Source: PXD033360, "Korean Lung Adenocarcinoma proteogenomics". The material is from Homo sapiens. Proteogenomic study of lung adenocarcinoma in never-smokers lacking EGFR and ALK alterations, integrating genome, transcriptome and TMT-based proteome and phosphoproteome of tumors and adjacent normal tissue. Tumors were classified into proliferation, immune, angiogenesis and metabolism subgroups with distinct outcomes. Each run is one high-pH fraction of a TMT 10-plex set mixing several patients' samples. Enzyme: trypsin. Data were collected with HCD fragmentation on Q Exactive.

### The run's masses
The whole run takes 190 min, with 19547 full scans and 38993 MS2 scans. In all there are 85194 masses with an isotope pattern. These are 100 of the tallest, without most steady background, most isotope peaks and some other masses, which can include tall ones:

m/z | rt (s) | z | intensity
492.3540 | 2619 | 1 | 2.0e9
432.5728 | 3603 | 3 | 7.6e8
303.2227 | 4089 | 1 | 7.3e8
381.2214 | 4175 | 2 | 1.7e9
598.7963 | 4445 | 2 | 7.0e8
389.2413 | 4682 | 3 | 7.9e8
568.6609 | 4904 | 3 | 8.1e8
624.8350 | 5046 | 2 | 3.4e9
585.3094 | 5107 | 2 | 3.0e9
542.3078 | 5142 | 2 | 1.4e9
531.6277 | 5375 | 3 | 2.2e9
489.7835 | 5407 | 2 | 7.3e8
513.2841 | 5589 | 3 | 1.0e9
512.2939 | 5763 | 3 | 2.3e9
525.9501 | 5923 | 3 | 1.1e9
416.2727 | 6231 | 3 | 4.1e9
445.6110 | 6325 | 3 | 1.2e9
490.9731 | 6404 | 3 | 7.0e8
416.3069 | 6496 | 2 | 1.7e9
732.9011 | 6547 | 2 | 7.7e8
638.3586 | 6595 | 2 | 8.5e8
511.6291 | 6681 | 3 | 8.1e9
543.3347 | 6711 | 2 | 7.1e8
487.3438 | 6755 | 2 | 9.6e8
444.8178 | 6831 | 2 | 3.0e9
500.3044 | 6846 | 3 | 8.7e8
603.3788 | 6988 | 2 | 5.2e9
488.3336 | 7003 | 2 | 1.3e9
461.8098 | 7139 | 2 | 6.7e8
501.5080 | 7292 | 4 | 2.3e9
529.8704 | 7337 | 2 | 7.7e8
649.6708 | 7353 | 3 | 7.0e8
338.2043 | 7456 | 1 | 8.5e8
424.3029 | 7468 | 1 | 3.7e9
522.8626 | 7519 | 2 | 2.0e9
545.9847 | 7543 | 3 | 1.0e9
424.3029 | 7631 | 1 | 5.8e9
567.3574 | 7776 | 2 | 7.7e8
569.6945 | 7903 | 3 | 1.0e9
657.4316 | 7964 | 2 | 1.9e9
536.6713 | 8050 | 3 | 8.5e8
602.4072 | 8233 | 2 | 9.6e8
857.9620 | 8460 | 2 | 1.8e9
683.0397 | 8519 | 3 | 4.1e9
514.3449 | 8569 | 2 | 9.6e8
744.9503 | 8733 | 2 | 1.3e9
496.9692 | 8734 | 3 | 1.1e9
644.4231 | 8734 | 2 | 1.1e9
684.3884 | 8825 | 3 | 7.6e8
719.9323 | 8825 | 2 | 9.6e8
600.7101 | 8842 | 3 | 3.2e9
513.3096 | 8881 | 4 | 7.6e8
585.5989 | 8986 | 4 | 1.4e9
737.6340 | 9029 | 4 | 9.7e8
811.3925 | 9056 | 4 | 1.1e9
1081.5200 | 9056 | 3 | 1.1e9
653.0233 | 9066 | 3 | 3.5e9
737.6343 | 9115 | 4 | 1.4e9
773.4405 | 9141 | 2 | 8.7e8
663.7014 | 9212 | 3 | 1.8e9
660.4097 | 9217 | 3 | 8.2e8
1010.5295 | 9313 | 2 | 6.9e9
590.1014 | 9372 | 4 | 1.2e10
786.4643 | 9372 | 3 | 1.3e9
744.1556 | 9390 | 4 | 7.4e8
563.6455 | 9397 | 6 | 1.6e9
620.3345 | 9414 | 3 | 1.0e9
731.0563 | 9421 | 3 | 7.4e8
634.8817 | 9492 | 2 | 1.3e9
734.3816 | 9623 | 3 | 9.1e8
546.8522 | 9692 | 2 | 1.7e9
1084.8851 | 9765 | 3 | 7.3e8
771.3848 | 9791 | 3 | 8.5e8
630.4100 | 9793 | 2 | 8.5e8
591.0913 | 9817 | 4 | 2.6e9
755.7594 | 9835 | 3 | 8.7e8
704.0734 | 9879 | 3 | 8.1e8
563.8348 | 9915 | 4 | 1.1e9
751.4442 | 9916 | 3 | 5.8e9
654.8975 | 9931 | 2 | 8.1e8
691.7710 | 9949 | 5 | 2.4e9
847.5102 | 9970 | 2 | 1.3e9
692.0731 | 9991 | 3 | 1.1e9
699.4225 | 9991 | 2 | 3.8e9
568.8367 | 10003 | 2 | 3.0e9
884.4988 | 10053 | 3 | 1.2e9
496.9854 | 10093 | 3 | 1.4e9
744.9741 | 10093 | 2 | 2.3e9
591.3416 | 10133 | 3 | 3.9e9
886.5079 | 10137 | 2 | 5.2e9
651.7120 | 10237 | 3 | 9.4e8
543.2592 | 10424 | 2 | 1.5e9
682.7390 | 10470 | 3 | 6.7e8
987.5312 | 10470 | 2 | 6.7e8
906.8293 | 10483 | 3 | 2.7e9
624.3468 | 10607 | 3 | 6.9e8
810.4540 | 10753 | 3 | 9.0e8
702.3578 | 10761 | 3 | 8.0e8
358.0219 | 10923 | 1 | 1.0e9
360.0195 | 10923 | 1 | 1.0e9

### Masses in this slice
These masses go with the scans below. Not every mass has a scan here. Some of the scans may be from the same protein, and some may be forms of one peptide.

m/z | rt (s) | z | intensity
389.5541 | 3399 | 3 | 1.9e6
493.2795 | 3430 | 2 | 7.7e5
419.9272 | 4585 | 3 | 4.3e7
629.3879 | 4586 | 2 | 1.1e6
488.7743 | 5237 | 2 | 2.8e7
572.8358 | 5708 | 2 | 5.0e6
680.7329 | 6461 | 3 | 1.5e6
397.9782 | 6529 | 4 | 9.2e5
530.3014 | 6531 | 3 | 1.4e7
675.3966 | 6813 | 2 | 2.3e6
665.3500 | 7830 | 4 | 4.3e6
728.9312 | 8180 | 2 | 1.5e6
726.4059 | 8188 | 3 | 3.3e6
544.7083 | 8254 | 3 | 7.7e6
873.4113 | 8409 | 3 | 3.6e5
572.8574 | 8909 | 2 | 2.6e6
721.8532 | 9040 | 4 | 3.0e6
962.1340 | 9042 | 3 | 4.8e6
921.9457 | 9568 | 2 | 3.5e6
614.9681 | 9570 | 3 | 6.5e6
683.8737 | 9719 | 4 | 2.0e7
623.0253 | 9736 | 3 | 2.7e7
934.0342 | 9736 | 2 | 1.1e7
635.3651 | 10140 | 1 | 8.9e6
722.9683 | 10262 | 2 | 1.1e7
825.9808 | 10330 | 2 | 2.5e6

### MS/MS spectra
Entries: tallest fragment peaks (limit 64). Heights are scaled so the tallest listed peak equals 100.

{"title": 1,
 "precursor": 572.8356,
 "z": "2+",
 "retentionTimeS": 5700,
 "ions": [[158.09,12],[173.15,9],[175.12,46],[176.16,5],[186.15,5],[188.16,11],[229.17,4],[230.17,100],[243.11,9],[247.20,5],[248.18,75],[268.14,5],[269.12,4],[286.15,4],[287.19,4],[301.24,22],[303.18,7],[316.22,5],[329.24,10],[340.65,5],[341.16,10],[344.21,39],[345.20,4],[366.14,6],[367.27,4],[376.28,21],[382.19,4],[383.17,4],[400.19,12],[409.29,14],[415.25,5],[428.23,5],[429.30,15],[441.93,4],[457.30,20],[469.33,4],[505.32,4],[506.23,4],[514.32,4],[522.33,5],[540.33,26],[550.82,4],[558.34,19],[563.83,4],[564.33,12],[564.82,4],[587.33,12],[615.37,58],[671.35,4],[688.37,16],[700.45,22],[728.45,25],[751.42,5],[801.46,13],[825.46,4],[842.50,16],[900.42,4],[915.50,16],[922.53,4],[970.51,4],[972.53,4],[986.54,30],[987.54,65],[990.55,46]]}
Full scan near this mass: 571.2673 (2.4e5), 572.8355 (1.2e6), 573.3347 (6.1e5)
Ranked matches:
#1 [TMT6plex]-NLTGLNQR	99%
Matched peaks: 158.09 -> y1-NH3+, 175.12 -> y1+, 230.17 -> intact tag, 286.15 -> y2-NH3+, 303.18 -> y2+, 316.22 -> a1+, 344.21 -> b1+, 400.19 -> y3-NH3+, 429.30 -> a2+, 457.30 -> b2+, 558.34 -> b3+, 563.83 -> prec-H2O++, 564.33 -> prec-NH3++, 587.33 -> y5+, 615.37 -> b4+, 671.35 -> y6-NH3+, 688.37 -> y6+, 700.45 -> a5+, 728.45 -> b5+, 801.46 -> y7+, 825.46 -> b6-NH3+, 842.50 -> b6+

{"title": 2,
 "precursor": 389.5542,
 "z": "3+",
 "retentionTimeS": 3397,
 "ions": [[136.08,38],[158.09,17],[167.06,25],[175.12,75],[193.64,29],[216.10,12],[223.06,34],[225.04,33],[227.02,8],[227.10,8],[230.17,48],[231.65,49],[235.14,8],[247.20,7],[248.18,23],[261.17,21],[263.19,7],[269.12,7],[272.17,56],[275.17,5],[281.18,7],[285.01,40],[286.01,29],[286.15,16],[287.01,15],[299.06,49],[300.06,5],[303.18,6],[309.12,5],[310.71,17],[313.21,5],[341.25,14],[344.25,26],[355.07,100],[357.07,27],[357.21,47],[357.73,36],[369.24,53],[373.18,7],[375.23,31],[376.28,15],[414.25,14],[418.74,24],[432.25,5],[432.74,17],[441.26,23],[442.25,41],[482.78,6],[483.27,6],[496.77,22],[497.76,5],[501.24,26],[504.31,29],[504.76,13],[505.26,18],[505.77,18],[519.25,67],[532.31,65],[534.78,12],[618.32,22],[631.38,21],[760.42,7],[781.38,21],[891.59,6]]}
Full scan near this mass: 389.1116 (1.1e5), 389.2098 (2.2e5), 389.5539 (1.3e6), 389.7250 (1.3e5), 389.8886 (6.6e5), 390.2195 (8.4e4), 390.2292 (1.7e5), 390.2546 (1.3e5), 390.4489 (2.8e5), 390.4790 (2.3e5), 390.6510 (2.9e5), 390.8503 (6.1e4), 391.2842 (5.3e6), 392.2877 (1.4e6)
Ranked matches:
#1 [TMT6plex]-RYVESQR	98%
Matched peaks: 136.08 -> imm Y, 158.09 -> y1-NH3+, 175.12 -> y1+, 193.64 -> b1++, 230.17 -> intact tag, 275.17 -> b2++, 286.15 -> y2-NH3+, 303.18 -> y2+, 373.18 -> y3-NH3+, 432.74 -> b5++, 496.77 -> b6++, 501.24 -> y4-H2O+, 519.25 -> y4+, 532.31 -> b2-NH3+, 618.32 -> y5+, 631.38 -> b3-NH3+, 760.42 -> b4-NH3+, 781.38 -> y6+

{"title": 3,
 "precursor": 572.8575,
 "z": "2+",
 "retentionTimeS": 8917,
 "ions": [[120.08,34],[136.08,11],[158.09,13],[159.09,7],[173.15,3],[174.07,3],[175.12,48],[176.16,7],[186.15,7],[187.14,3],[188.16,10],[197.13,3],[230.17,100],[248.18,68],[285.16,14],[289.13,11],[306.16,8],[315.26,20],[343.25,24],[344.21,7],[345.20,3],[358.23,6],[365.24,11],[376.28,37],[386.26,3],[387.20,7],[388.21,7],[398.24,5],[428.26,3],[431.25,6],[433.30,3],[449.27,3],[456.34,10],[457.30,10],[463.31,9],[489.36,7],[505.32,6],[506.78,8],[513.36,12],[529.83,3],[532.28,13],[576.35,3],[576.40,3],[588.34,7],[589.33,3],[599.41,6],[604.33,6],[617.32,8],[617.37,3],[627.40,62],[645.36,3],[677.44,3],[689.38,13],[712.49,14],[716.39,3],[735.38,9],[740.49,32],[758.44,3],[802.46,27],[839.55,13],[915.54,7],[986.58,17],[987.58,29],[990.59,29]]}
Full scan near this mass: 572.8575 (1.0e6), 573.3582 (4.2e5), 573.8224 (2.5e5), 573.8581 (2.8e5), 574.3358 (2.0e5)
Ranked matches:
#1 [TMT6plex]-ILGNIVMR	99%
Matched peaks: 158.09 -> y1-NH3+, 175.12 -> y1+, 230.17 -> intact tag, 285.16 -> LGN internal, 289.13 -> y2-NH3+, 306.16 -> y2+, 315.26 -> a1+, 343.25 -> b1+, 398.24 -> LGNI internal, 456.34 -> b2+, 513.36 -> b3+, 599.41 -> a4+, 627.40 -> b4+, 689.38 -> y6+, 712.49 -> a5+, 740.49 -> b5+, 802.46 -> y7+, 839.55 -> b6+

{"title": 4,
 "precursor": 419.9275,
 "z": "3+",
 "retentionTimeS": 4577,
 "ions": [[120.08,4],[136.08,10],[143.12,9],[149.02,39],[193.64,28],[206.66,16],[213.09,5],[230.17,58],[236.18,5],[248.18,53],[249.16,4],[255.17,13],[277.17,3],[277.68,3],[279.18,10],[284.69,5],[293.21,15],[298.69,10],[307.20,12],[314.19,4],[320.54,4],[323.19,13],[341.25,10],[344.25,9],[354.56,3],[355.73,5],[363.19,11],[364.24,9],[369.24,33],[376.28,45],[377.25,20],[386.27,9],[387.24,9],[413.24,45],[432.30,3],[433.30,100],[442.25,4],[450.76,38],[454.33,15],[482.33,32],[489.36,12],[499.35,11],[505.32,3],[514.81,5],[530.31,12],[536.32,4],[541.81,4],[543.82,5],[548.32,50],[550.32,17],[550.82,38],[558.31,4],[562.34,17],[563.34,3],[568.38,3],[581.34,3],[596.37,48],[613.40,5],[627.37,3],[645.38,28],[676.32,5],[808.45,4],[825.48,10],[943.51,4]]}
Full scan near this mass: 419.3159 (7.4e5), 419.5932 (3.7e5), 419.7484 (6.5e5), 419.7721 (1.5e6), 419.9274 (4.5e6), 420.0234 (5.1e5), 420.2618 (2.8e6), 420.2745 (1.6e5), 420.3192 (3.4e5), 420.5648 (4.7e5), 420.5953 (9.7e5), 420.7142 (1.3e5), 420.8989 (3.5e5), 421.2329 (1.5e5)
Ranked matches:
#1 [TMT6plex]-RLNPDGK[TMT6plex]	99%
Matched peaks: 193.64 -> b1++, 213.09 -> PD internal, 230.17 -> intact tag, 298.69 -> b3-NH3++, 307.20 -> b3++, 314.19 -> y4-H2O++, 323.19 -> y4++, 355.73 -> b4++, 376.28 -> y1+, 386.27 -> b1+, 413.24 -> b5++, 433.30 -> y2+, 482.33 -> b2-NH3+, 499.35 -> b2+, 530.31 -> y3-H2O+, 548.32 -> y3+, 596.37 -> b3-NH3+, 613.40 -> b3+, 627.37 -> y4-H2O+, 645.38 -> y4+, 808.45 -> b5-NH3+, 825.48 -> b5+

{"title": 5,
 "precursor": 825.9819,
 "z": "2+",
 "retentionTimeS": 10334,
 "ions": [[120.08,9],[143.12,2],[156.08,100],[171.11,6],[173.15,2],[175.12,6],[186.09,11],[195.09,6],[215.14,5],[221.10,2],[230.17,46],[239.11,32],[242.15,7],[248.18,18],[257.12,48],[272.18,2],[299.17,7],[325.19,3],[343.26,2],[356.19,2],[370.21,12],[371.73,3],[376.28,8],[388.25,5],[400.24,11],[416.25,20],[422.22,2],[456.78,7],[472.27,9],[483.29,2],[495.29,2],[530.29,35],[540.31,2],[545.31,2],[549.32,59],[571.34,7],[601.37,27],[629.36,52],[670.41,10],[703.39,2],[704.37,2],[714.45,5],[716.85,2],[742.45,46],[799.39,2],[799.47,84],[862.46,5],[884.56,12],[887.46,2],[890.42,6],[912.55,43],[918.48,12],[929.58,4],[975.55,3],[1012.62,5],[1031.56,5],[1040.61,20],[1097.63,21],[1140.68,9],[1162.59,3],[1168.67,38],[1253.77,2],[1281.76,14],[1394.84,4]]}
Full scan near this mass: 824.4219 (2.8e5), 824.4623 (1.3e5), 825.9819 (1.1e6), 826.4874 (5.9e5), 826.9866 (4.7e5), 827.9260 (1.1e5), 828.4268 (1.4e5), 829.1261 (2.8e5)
Ranked matches:
#1 [TMT6plex]-WNVLGLQGALLTH	99%
Matched peaks: 143.12 -> LG-CO internal, 156.08 -> y1+, 171.11 -> LG internal, 186.09 -> QG internal, 215.14 -> LT internal, 230.17 -> intact tag, 239.11 -> y2-H2O+, 242.15 -> LQ internal, 257.12 -> y2+, 299.17 -> GLQ internal, 356.19 -> GLQG internal, 370.21 -> y3+, 388.25 -> a1+, 416.25 -> b1+, 483.29 -> y4+, 530.29 -> b2+, 601.37 -> a3+, 629.36 -> b3+, 714.45 -> a4+, 742.45 -> b4+, 799.47 -> b5+, 884.56 -> a6+, 912.55 -> b6+, 1012.62 -> a7+, 1040.61 -> b7+, 1097.63 -> b8+, 1140.68 -> a9+, 1168.67 -> b9+, 1281.76 -> b10+, 1394.84 -> b11+

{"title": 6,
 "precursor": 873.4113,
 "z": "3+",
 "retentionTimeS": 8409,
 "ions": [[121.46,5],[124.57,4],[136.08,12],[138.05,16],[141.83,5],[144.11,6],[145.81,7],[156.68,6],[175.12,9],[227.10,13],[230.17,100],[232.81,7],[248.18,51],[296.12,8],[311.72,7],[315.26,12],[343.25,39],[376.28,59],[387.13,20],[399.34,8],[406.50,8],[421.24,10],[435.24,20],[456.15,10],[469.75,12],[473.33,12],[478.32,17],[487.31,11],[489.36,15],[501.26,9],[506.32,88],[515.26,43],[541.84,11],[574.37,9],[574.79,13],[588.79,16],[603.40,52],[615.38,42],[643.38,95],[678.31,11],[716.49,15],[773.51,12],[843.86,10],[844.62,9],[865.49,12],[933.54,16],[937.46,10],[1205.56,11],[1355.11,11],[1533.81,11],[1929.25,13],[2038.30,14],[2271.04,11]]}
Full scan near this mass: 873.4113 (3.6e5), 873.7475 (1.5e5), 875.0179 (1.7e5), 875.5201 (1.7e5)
Ranked matches:
#1 [TMT6plex]-LYHPEC[Carbamidomethyl]FM[Oxidation]C[Carbamidomethyl]SDC[Carbamidomethyl]GLNLK[TMT6plex]	99%
Matched peaks: 136.08 -> imm Y, 227.10 -> PE internal, 230.17 -> intact tag, 315.26 -> a1+, 343.25 -> b1+, 376.28 -> y1+, 387.13 -> PEC[Carbamidomethyl] internal, 435.24 -> b5++, 478.32 -> a2+, 489.36 -> y2+, 506.32 -> b2+, 515.26 -> b6++, 588.79 -> b7++, 603.40 -> y3+, 615.38 -> a3+, 643.38 -> b3+, 716.49 -> y4+, 773.51 -> y5+, 933.54 -> y6+

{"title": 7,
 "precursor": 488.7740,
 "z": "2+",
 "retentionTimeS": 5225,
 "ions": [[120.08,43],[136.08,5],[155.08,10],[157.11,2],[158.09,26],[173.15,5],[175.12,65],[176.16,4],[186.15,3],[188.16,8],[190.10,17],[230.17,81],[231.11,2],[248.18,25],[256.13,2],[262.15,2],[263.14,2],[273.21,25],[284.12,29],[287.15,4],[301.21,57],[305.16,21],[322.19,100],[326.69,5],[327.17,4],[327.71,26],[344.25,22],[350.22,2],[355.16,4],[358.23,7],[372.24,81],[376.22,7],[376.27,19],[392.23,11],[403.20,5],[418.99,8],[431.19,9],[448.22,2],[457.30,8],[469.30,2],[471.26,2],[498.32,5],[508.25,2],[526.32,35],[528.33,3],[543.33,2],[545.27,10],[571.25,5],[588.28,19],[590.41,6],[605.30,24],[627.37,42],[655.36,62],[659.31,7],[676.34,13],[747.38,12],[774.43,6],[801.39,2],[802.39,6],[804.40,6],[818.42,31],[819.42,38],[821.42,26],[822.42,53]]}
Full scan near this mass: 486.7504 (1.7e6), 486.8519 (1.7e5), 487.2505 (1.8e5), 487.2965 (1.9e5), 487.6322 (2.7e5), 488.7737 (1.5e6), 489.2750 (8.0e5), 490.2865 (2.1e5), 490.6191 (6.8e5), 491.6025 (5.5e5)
Ranked matches:
#1 [TMT6plex]-AAPGEFR	99%
Matched peaks: 120.08 -> imm F, 155.08 -> PG internal, 157.11 -> y1-H2O+, 158.09 -> y1-NH3+, 175.12 -> y1+, 230.17 -> intact tag, 273.21 -> a1+, 284.12 -> PGE internal, 301.21 -> b1+, 305.16 -> y2-NH3+, 322.19 -> y2+, 344.25 -> a2+, 355.16 -> APGE internal, 372.24 -> b2+, 431.19 -> PGEF internal, 469.30 -> b3+, 498.32 -> a4+, 508.25 -> y4+, 526.32 -> b4+, 588.28 -> y5-NH3+, 605.30 -> y5+, 627.37 -> a5+, 655.36 -> b5+, 659.31 -> y6-NH3+, 676.34 -> y6+

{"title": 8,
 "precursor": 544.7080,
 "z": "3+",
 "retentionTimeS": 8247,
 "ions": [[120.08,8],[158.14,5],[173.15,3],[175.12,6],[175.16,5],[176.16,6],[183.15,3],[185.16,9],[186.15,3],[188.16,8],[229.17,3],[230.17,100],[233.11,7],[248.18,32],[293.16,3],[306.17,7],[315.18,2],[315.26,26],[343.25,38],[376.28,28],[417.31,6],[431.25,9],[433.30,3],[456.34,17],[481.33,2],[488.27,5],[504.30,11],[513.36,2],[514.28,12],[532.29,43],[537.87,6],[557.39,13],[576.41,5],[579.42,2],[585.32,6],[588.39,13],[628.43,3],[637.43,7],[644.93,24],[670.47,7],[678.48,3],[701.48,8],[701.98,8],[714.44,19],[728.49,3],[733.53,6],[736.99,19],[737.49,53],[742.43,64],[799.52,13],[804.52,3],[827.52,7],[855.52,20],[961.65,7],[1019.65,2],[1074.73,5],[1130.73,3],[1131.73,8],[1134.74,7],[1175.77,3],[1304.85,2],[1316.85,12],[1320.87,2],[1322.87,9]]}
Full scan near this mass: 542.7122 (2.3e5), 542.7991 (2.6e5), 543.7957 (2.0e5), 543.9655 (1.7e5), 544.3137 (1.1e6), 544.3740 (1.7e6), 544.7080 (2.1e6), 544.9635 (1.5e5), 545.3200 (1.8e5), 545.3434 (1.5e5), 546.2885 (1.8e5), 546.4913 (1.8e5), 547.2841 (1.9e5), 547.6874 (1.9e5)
Ranked matches:
#1 [TMT6plex]-ILTIEVK[TMT6plex]K[TMT6plex] at M+1	99%
Matched peaks: 230.17 -> intact tag, 315.26 -> a1+, 343.25 -> b1+, 376.28 -> y1+, 456.34 -> b2+, 481.33 -> y4++, 537.87 -> y5++, 557.39 -> b3+, 588.39 -> y6++, 628.43 -> b7++, 644.93 -> y7++, 670.47 -> b4+, 733.53 -> y2+, 799.52 -> b5+, 961.65 -> y4+, 1074.73 -> y5+, 1175.77 -> y6+

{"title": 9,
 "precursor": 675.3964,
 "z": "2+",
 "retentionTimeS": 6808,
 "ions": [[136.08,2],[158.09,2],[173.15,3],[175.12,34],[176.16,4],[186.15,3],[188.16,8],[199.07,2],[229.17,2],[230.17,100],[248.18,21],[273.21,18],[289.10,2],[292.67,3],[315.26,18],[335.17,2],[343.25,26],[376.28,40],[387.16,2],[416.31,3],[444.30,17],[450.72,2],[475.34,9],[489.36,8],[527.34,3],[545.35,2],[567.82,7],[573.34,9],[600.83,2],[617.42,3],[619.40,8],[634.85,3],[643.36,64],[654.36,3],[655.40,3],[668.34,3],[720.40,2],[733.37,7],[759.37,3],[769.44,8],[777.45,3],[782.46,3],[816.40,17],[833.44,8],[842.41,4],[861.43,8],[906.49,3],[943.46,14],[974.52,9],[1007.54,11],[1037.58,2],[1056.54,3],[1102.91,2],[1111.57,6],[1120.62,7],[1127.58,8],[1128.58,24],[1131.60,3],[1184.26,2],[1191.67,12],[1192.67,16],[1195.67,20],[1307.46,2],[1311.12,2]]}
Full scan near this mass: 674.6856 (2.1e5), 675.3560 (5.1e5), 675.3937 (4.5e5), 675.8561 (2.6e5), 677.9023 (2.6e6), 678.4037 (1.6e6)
Ranked matches:
#1 [TMT6plex]-LTEC[Carbamidomethyl]QLK[TMT6plex]	99%
Matched peaks: 230.17 -> intact tag, 315.26 -> a1+, 343.25 -> b1+, 376.28 -> y1+, 416.31 -> a2+, 444.30 -> b2+, 489.36 -> y2+, 545.35 -> a3+, 573.34 -> b3+, 617.42 -> y3+, 733.37 -> b4+, 777.45 -> y4+, 833.44 -> a5+, 861.43 -> b5+, 906.49 -> y5+, 974.52 -> b6+, 1007.54 -> y6+

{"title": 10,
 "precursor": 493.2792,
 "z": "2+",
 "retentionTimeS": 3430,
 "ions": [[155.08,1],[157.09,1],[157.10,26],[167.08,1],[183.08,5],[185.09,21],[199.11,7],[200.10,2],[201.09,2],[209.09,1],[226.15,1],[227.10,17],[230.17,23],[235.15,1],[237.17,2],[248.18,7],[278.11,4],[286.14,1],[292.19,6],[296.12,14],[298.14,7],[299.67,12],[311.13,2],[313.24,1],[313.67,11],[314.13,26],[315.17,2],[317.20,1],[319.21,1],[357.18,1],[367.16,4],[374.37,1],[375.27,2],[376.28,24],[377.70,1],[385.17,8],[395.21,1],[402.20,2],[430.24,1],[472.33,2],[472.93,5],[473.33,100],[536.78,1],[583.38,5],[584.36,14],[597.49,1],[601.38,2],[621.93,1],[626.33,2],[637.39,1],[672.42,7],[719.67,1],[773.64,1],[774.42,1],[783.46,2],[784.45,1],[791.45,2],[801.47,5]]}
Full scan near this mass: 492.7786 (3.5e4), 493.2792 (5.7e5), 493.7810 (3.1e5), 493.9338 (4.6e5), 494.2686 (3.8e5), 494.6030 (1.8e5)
Ranked matches:
#1 SPEAQPK[TMT6plex]	98%
Matched peaks: 157.10 -> a2+, 167.08 -> b2-H2O+, 183.08 -> EA-H2O internal, 185.09 -> b2+, 199.11 -> PE-CO internal, 200.10 -> AQ internal, 201.09 -> EA internal, 209.09 -> PE-H2O internal, 227.10 -> PE internal, 230.17 -> intact tag, 286.14 -> a3+, 296.12 -> b3-H2O+, 298.14 -> PEA internal, 314.13 -> b3+, 357.18 -> a4+, 367.16 -> b4-H2O+, 376.28 -> y1+, 385.17 -> b4+, 473.33 -> y2+, 583.38 -> y3-H2O+, 584.36 -> y3-NH3+, 601.38 -> y3+, 672.42 -> y4+, 783.46 -> y5-H2O+, 784.45 -> y5-NH3+, 801.47 -> y5+

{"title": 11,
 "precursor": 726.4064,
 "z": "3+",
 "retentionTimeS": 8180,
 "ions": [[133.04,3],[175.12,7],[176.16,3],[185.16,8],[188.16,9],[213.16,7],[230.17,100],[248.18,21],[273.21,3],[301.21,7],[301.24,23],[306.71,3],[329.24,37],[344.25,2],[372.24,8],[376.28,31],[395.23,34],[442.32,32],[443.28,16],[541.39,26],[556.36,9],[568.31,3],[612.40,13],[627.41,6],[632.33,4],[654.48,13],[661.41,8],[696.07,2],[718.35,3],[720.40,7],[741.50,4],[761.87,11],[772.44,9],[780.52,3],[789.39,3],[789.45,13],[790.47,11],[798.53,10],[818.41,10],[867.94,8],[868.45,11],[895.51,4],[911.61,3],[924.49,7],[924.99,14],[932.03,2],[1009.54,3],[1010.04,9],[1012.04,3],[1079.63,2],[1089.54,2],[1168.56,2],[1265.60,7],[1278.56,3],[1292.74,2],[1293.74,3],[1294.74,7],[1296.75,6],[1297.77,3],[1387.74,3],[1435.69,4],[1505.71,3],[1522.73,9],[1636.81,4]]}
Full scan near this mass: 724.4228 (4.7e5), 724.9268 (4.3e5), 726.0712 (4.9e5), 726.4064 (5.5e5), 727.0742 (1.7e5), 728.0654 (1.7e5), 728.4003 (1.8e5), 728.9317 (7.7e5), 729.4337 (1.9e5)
Ranked matches:
#1 [TMT6plex]-VIVLSGLC[Carbamidomethyl]SNDC[Carbamidomethyl]PRK[TMT6plex] at M+1	99%
Matched peaks: 133.04 -> imm C(cam), 185.16 -> IV-CO internal, 213.16 -> IV internal, 230.17 -> intact tag, 301.24 -> a1+, 306.71 -> y3-NH3++, 329.24 -> b1+, 376.28 -> y1+, 395.23 -> y4++, 442.32 -> b2+, 541.39 -> b3+, 612.40 -> y3-NH3+, 654.48 -> b4+, 718.35 -> y10++, 720.40 -> prec-NH3+++, 741.50 -> b5+, 761.87 -> y11++, 772.44 -> y4-NH3+, 780.52 -> b6-H2O+, 789.45 -> y4+, 798.53 -> b6+, 818.41 -> y12++, 867.94 -> y13++, 868.45 -> y13++ 13C, 911.61 -> b7+, 924.49 -> y14++, 924.99 -> y14++ 13C, 1265.60 -> y8+, 1387.74 -> b11+, 1435.69 -> y10+, 1505.71 -> y11-NH3+, 1522.73 -> y11+

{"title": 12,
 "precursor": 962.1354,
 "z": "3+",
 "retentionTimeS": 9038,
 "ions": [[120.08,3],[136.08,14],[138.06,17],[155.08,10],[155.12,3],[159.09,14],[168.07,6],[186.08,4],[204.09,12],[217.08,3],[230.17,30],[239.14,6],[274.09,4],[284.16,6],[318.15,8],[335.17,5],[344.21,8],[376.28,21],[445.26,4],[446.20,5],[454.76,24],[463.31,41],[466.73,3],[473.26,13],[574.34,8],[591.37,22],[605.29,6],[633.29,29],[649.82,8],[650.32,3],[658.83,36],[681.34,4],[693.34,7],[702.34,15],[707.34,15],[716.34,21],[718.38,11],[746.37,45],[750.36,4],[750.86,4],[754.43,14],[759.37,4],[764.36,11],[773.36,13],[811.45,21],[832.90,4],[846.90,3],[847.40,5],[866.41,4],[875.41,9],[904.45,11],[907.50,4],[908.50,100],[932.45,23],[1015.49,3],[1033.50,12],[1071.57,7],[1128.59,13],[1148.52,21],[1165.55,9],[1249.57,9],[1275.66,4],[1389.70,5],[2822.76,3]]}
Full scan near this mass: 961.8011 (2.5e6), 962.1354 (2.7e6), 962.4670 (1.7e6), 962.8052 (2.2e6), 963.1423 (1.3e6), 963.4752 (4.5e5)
Ranked matches:
#1 [TMT6plex]-NEC[Carbamidomethyl]LWTDM[Oxidation]LSNFGYPGYQSK[TMT6plex]	90%
Matched peaks: 120.08 -> imm F, 136.08 -> imm Y, 155.08 -> PG internal, 159.09 -> imm W, 217.08 -> TD internal, 230.17 -> intact tag, 318.15 -> GYP internal, 344.21 -> b1+, 376.28 -> y1+, 445.26 -> a2+, 446.20 -> PGYQ internal, 454.76 -> y6++, 463.31 -> y2+, 473.26 -> b2+, 574.34 -> y3-NH3+, 591.37 -> y3+, 605.29 -> a3+, 633.29 -> b3+, 718.38 -> a4+, 746.37 -> b4+, 754.43 -> y4+, 811.45 -> y5+, 904.45 -> a5+, 908.50 -> y6+, 932.45 -> b5+, 1015.49 -> b6-H2O+, 1033.50 -> b6+, 1071.57 -> y7+, 1128.59 -> y8+, 1148.52 -> b7+, 1275.66 -> y9+, 1389.70 -> y10+

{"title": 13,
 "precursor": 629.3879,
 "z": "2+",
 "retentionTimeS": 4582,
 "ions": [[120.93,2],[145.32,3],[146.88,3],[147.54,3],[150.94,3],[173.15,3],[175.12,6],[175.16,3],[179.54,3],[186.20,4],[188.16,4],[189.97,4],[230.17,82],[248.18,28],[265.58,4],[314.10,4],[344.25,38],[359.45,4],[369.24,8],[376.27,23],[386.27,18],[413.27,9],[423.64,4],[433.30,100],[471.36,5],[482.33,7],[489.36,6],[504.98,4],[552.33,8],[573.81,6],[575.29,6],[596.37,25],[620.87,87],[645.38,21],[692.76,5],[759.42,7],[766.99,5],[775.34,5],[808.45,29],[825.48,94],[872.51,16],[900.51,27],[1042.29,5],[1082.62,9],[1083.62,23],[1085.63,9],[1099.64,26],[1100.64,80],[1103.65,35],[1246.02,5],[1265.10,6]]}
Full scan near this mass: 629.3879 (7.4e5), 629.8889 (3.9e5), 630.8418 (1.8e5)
Same neutral mass as scan 4, in a different charge state and at about the same time. Recurring here: that scan's b1+, b5+, y1+, y2+ and y4+.
Ranked matches:
#1 [TMT6plex]-RLNPDGK[TMT6plex]	95%
Matched peaks: 230.17 -> intact tag, 376.27 -> y1+, 386.27 -> b1+, 433.30 -> y2+, 471.36 -> a2+, 482.33 -> b2-NH3+, 596.37 -> b3-NH3+, 620.87 -> prec-NH3++, 645.38 -> y4+, 759.42 -> y5+, 808.45 -> b5-NH3+, 825.48 -> b5+, 872.51 -> y6+

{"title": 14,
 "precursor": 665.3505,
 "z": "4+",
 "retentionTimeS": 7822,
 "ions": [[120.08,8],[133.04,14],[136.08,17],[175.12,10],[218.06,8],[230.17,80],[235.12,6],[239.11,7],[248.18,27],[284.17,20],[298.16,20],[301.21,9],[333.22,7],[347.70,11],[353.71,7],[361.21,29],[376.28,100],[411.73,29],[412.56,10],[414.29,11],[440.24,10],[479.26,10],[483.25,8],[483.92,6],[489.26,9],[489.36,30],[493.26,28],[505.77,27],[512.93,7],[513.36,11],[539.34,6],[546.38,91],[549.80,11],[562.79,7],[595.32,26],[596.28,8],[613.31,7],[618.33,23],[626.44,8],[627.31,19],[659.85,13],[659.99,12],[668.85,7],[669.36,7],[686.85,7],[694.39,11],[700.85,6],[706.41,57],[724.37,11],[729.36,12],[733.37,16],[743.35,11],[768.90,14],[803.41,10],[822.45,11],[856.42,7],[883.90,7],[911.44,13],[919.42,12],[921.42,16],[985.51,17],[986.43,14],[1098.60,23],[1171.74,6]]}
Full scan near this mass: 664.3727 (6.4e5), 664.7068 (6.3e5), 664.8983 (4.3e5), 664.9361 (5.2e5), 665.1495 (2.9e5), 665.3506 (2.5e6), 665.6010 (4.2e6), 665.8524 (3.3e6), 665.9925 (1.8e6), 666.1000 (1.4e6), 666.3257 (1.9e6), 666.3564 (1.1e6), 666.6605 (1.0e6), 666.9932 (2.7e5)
Ranked matches:
#1 [TMT6plex]-MPHVQYIHTEASESLC[Carbamidomethyl]GLK[TMT6plex]	99%
Matched peaks: 133.04 -> imm C(cam), 136.08 -> imm Y, 218.06 -> C[Carbamidomethyl]G internal, 230.17 -> intact tag, 235.12 -> PH internal, 239.11 -> HT internal, 298.16 -> b3++, 333.22 -> a1+, 347.70 -> b4++, 353.71 -> y4++, 361.21 -> b1+, 376.28 -> y1+, 411.73 -> b5++, 412.56 -> b8+++, 489.26 -> b10+++, 489.36 -> y2+, 493.26 -> b6++, 512.93 -> b11+++, 546.38 -> y3+, 549.80 -> b7++, 595.32 -> b3+, 618.33 -> b8++, 659.85 -> b9-H2O++, 668.85 -> b9++, 669.36 -> b9++ 13C, 694.39 -> b4+, 706.41 -> y4+, 724.37 -> b10-H2O++, 733.37 -> b10++, 768.90 -> b11++, 803.41 -> b12-H2O++, 822.45 -> b5+, 911.44 -> b14-H2O++, 985.51 -> b6+, 1098.60 -> b7+

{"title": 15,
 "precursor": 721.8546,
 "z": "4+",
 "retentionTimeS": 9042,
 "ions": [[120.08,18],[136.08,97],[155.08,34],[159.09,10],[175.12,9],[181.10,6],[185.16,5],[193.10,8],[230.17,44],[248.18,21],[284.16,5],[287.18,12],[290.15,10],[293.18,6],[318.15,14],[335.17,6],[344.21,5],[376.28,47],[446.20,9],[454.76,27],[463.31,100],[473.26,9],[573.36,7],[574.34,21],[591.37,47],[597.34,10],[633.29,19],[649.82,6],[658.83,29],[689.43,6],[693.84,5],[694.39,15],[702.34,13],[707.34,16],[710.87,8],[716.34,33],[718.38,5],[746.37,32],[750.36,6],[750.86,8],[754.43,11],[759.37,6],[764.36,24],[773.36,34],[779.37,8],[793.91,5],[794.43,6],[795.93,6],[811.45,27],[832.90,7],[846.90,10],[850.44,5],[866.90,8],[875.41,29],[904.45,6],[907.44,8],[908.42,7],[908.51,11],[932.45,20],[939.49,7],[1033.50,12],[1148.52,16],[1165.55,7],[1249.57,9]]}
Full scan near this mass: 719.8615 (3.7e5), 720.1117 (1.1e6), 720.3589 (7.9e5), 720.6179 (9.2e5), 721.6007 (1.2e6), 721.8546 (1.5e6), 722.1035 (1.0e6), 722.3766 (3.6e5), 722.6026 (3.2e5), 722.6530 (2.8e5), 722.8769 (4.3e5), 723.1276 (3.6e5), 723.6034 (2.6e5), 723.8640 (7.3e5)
The same neutral mass as scan 12, at another charge and at about the same time. Shared peaks include scan 12's b6+, b7+, y1+, y2+, y3+, y4+, y5+ and y6++.
Ranked matches:
#1 [TMT6plex]-NEC[Carbamidomethyl]LWTDM[Oxidation]LSNFGYPGYQSK[TMT6plex]	85%
Matched peaks: 120.08 -> imm F, 136.08 -> imm Y, 155.08 -> PG internal, 159.09 -> imm W, 230.17 -> intact tag, 287.18 -> y3-H2O++, 318.15 -> GYP internal, 344.21 -> b1+, 376.28 -> y1+, 446.20 -> PGYQ internal, 454.76 -> y6++, 463.31 -> y2+, 473.26 -> b2+, 573.36 -> y3-H2O+, 574.34 -> y3-NH3+, 591.37 -> y3+, 633.29 -> b3+, 718.38 -> a4+, 746.37 -> b4+, 754.43 -> y4+, 794.43 -> y5-NH3+, 811.45 -> y5+, 904.45 -> a5+, 932.45 -> b5+, 1033.50 -> b6+, 1148.52 -> b7+

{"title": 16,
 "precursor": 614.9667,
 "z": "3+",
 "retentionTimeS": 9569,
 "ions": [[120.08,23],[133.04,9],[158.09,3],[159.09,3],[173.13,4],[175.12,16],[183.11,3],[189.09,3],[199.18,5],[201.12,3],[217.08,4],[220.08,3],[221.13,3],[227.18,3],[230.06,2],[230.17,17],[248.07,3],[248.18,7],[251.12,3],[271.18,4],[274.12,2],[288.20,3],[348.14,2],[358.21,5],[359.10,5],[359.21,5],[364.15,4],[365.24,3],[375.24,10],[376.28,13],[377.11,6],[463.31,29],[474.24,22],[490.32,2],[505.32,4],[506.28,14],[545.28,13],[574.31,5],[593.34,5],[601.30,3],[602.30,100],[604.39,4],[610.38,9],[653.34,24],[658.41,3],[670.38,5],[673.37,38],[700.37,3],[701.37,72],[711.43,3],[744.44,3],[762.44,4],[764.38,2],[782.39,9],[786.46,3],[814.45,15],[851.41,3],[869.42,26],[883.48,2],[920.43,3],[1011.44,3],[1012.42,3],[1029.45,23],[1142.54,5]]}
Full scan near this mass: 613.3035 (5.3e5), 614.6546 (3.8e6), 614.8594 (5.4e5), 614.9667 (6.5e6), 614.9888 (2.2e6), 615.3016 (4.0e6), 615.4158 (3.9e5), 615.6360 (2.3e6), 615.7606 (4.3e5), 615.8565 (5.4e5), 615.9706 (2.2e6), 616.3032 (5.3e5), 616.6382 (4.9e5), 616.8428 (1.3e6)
Ranked matches:
#1 [TMT6plex]-EDAGVIC[Carbamidomethyl]SEFMSLR	99%
Matched peaks: 120.08 -> imm F, 133.04 -> imm C(cam), 158.09 -> y1-NH3+, 173.13 -> SL-CO internal, 175.12 -> y1+, 183.11 -> SL-H2O internal, 189.09 -> SE-CO internal, 201.12 -> SL internal, 217.08 -> SE internal, 220.08 -> C[Carbamidomethyl]S-CO internal, 230.06 -> C[Carbamidomethyl]S-H2O internal, 230.17 -> intact tag, 248.07 -> C[Carbamidomethyl]S internal, 271.18 -> y2-NH3+, 274.12 -> IC[Carbamidomethyl] internal, 288.20 -> y2+, 358.21 -> y3-NH3+, 359.10 -> C[Carbamidomethyl]SE-H2O internal, 359.21 -> b1+, 364.15 -> SEF internal, 375.24 -> y3+, 377.11 -> C[Carbamidomethyl]SE internal, 474.24 -> b2+, 506.28 -> y4+, 545.28 -> b3+, 574.31 -> a4+, 602.30 -> b4+, 653.34 -> y5+, 673.37 -> a5+, 701.37 -> b5+, 764.38 -> y6-H2O+, 782.39 -> y6+, 786.46 -> a6+, 814.45 -> b6+, 851.41 -> y7-H2O+, 869.42 -> y7+, 1011.44 -> y8-H2O+, 1012.42 -> y8-NH3+, 1029.45 -> y8+, 1142.54 -> y9+

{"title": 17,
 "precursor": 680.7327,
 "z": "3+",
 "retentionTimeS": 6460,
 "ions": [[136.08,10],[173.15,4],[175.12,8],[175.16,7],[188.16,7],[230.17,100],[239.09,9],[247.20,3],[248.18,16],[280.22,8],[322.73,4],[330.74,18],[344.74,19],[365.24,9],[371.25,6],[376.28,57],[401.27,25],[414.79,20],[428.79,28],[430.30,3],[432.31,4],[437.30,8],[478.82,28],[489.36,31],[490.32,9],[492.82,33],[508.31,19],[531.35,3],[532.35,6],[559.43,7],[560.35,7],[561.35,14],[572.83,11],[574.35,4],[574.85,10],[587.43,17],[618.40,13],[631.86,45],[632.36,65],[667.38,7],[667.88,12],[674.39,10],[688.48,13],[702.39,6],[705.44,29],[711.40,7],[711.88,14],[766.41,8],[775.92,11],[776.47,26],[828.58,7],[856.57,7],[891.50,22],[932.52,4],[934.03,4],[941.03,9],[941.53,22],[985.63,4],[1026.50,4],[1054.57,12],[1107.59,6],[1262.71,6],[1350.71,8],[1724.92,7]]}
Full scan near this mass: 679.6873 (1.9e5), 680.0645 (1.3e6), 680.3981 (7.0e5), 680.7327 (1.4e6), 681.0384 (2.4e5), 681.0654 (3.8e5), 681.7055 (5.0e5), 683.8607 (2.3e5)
Ranked matches: no peptide assigned

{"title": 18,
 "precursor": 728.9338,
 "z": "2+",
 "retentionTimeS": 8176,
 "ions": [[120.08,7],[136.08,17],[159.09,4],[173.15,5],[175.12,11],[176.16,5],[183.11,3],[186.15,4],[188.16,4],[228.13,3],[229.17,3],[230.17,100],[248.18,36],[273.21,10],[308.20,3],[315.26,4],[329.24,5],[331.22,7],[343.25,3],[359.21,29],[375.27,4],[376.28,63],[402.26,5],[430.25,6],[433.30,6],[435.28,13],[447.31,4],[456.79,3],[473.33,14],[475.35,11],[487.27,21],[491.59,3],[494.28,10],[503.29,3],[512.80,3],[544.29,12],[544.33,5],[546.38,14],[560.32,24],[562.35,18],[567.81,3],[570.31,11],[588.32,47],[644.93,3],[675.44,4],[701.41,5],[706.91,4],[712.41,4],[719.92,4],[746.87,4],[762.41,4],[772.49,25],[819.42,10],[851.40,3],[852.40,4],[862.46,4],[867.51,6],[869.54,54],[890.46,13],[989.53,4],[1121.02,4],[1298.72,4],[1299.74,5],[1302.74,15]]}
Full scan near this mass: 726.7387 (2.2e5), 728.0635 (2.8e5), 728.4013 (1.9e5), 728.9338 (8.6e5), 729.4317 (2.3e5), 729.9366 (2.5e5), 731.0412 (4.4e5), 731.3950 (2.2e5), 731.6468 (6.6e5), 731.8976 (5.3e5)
Ranked matches:
#1 [TMT6plex]-EAGTPPLWK[TMT6plex]	99%
Matched peaks: 159.09 -> imm W, 230.17 -> intact tag, 308.20 -> PPL internal, 331.22 -> a1+, 359.21 -> b1+, 376.28 -> y1+, 402.26 -> a2+, 430.25 -> b2+, 435.28 -> y5++, 487.27 -> b3+, 494.28 -> PPLW internal, 560.32 -> a4+, 562.35 -> y2+, 570.31 -> b4-H2O+, 588.32 -> b4+, 675.44 -> y3+, 719.92 -> prec-H2O++, 772.49 -> y4+, 869.54 -> y5+

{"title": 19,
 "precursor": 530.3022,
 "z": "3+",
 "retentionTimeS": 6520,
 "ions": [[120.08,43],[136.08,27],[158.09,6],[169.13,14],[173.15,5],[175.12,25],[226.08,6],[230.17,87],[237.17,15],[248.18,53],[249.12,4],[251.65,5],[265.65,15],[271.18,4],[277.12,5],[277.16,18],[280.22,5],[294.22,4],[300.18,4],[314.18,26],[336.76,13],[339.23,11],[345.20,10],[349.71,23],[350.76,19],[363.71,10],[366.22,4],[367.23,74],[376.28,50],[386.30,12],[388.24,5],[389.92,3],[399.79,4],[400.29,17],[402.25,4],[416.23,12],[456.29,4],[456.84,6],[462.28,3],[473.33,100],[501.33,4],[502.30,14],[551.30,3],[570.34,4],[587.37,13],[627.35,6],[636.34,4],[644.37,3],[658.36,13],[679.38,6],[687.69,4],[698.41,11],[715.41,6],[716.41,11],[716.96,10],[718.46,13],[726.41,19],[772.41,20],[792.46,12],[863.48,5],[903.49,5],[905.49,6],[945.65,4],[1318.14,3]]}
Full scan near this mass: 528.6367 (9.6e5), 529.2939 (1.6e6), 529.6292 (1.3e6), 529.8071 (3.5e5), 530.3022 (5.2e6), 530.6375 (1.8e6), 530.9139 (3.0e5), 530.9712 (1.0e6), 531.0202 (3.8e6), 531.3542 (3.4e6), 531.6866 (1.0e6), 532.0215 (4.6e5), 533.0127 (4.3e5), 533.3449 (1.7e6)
Ranked matches:
#1 [TMT6plex]-HYPVFENPK[TMT6plex]	99%
Matched peaks: 120.08 -> imm F, 136.08 -> imm Y, 230.17 -> intact tag, 237.17 -> y2++, 249.12 -> FE-CO internal, 265.65 -> b2++, 277.12 -> FE internal, 314.18 -> b3++, 339.23 -> a1+, 363.71 -> b4++, 367.23 -> b1+, 376.28 -> y1+, 473.33 -> y2+, 502.30 -> a2+, 587.37 -> y3+, 627.35 -> b3+, 698.41 -> y4-H2O+, 716.41 -> y4+, 726.41 -> b4+, 863.48 -> y5+

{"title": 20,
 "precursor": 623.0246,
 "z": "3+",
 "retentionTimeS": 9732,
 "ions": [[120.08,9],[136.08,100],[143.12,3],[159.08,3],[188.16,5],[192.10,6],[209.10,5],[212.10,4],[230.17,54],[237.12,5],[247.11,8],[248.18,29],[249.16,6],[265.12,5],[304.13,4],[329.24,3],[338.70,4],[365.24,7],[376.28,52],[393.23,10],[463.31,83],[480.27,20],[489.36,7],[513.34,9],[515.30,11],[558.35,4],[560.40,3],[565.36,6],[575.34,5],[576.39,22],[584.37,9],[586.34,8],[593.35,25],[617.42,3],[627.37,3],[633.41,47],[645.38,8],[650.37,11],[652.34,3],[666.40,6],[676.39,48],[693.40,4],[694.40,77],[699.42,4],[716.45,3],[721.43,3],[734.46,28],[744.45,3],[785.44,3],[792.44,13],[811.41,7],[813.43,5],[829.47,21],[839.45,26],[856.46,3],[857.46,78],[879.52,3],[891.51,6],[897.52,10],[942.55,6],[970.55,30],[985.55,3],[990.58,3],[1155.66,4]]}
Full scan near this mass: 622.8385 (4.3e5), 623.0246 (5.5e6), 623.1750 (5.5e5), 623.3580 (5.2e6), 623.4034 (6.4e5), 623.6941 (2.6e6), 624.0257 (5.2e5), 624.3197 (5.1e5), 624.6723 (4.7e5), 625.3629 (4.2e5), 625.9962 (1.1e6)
Ranked matches:
#1 [TMT6plex]-YSLTYIYTGLSK[TMT6plex]	99%
Matched peaks: 136.08 -> imm Y, 159.08 -> TG internal, 230.17 -> intact tag, 237.12 -> TY-CO internal, 247.11 -> TY-H2O internal, 265.12 -> TY internal, 365.24 -> a1+, 376.28 -> y1+, 393.23 -> b1+, 463.31 -> y2+, 480.27 -> b2+, 565.36 -> a3+, 575.34 -> b3-H2O+, 576.39 -> y3+, 593.35 -> b3+, 633.41 -> y4+, 666.40 -> a4+, 676.39 -> b4-H2O+, 694.40 -> b4+, 716.45 -> y5-H2O+, 734.46 -> y5+, 829.47 -> a5+, 839.45 -> b5-H2O+, 857.46 -> b5+, 879.52 -> y6-H2O+, 897.52 -> y6+, 942.55 -> a6+, 970.55 -> b6+, 1155.66 -> y8-H2O+

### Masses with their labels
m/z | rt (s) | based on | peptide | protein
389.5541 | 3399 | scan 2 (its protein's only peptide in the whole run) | [TMT6plex]-RYVESQR | FMO5 (rests on one peptide)
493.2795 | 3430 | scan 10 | SPEAQPK[TMT6plex] | ADAR
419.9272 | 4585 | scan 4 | [TMT6plex]-RLNPDGK[TMT6plex] | DNAJB1
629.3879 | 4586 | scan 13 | [TMT6plex]-RLNPDGK[TMT6plex] | DNAJB1
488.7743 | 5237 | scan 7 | [TMT6plex]-AAPGEFR | ADAR
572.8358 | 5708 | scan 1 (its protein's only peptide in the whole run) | [TMT6plex]-NLTGLNQR | COQ9 (rests on one peptide)
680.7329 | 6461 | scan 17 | not assigned | -
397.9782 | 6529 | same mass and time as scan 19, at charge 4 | [TMT6plex]-HYPVFENPK[TMT6plex] | ADAR
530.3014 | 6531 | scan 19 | [TMT6plex]-HYPVFENPK[TMT6plex] | ADAR
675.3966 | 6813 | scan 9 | [TMT6plex]-LTEC[Carbamidomethyl]QLK[TMT6plex] | ADAR
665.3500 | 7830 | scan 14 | [TMT6plex]-MPHVQYIHTEASESLC[Carbamidomethyl]GLK[TMT6plex] | TIMP3
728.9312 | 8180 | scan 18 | [TMT6plex]-EAGTPPLWK[TMT6plex] | ADAR
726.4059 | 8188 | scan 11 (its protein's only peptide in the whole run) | [TMT6plex]-VIVLSGLC[Carbamidomethyl]SNDC[Carbamidomethyl]PRK[TMT6plex] at M+1 | ITFG1 (rests on one peptide)
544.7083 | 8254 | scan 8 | [TMT6plex]-ILTIEVK[TMT6plex]K[TMT6plex] at M+1 | DNAJB1
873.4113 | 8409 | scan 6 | [TMT6plex]-LYHPEC[Carbamidomethyl]FM[Oxidation]C[Carbamidomethyl]SDC[Carbamidomethyl]GLNLK[TMT6plex] | PDLIM4
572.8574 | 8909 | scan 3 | [TMT6plex]-ILGNIVMR | PPIP5K2
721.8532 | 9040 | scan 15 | [TMT6plex]-NEC[Carbamidomethyl]LWTDM[Oxidation]LSNFGYPGYQSK[TMT6plex] | TIMP3
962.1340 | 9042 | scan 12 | [TMT6plex]-NEC[Carbamidomethyl]LWTDM[Oxidation]LSNFGYPGYQSK[TMT6plex] | TIMP3
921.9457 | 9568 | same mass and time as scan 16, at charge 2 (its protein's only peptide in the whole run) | [TMT6plex]-EDAGVIC[Carbamidomethyl]SEFMSLR | CD163 (rests on one peptide)
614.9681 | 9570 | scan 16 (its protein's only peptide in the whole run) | [TMT6plex]-EDAGVIC[Carbamidomethyl]SEFMSLR | CD163 (rests on one peptide)
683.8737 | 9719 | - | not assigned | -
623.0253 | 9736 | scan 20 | [TMT6plex]-YSLTYIYTGLSK[TMT6plex] | AZGP1
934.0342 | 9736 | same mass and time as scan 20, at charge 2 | [TMT6plex]-YSLTYIYTGLSK[TMT6plex] | AZGP1
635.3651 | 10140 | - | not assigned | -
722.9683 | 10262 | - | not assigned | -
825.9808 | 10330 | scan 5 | [TMT6plex]-WNVLGLQGALLTH | ADAR

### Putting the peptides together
- Scans 4, 8 and 13: 2 peptides of DnaJ homolog subfamily B member 1 (DNAJB1, P25685). These scans cover residues 189-195 and 203-210 of its 340 residues.
- Scans 5, 7, 9, 10, 18 and 19: 6 peptides of Double-stranded RNA-specific adenosine deaminase (ADAR, P55265). These scans cover residues 188-196, 468-474, 496-502, 825-831, 988-996 and 1043-1055 of its 1226 residues.
- Scans 12, 14 and 15: 2 peptides of Metalloproteinase inhibitor 3 (TIMP3, P35625). These scans cover residues 76-94 and 161-180 of its 211 residues.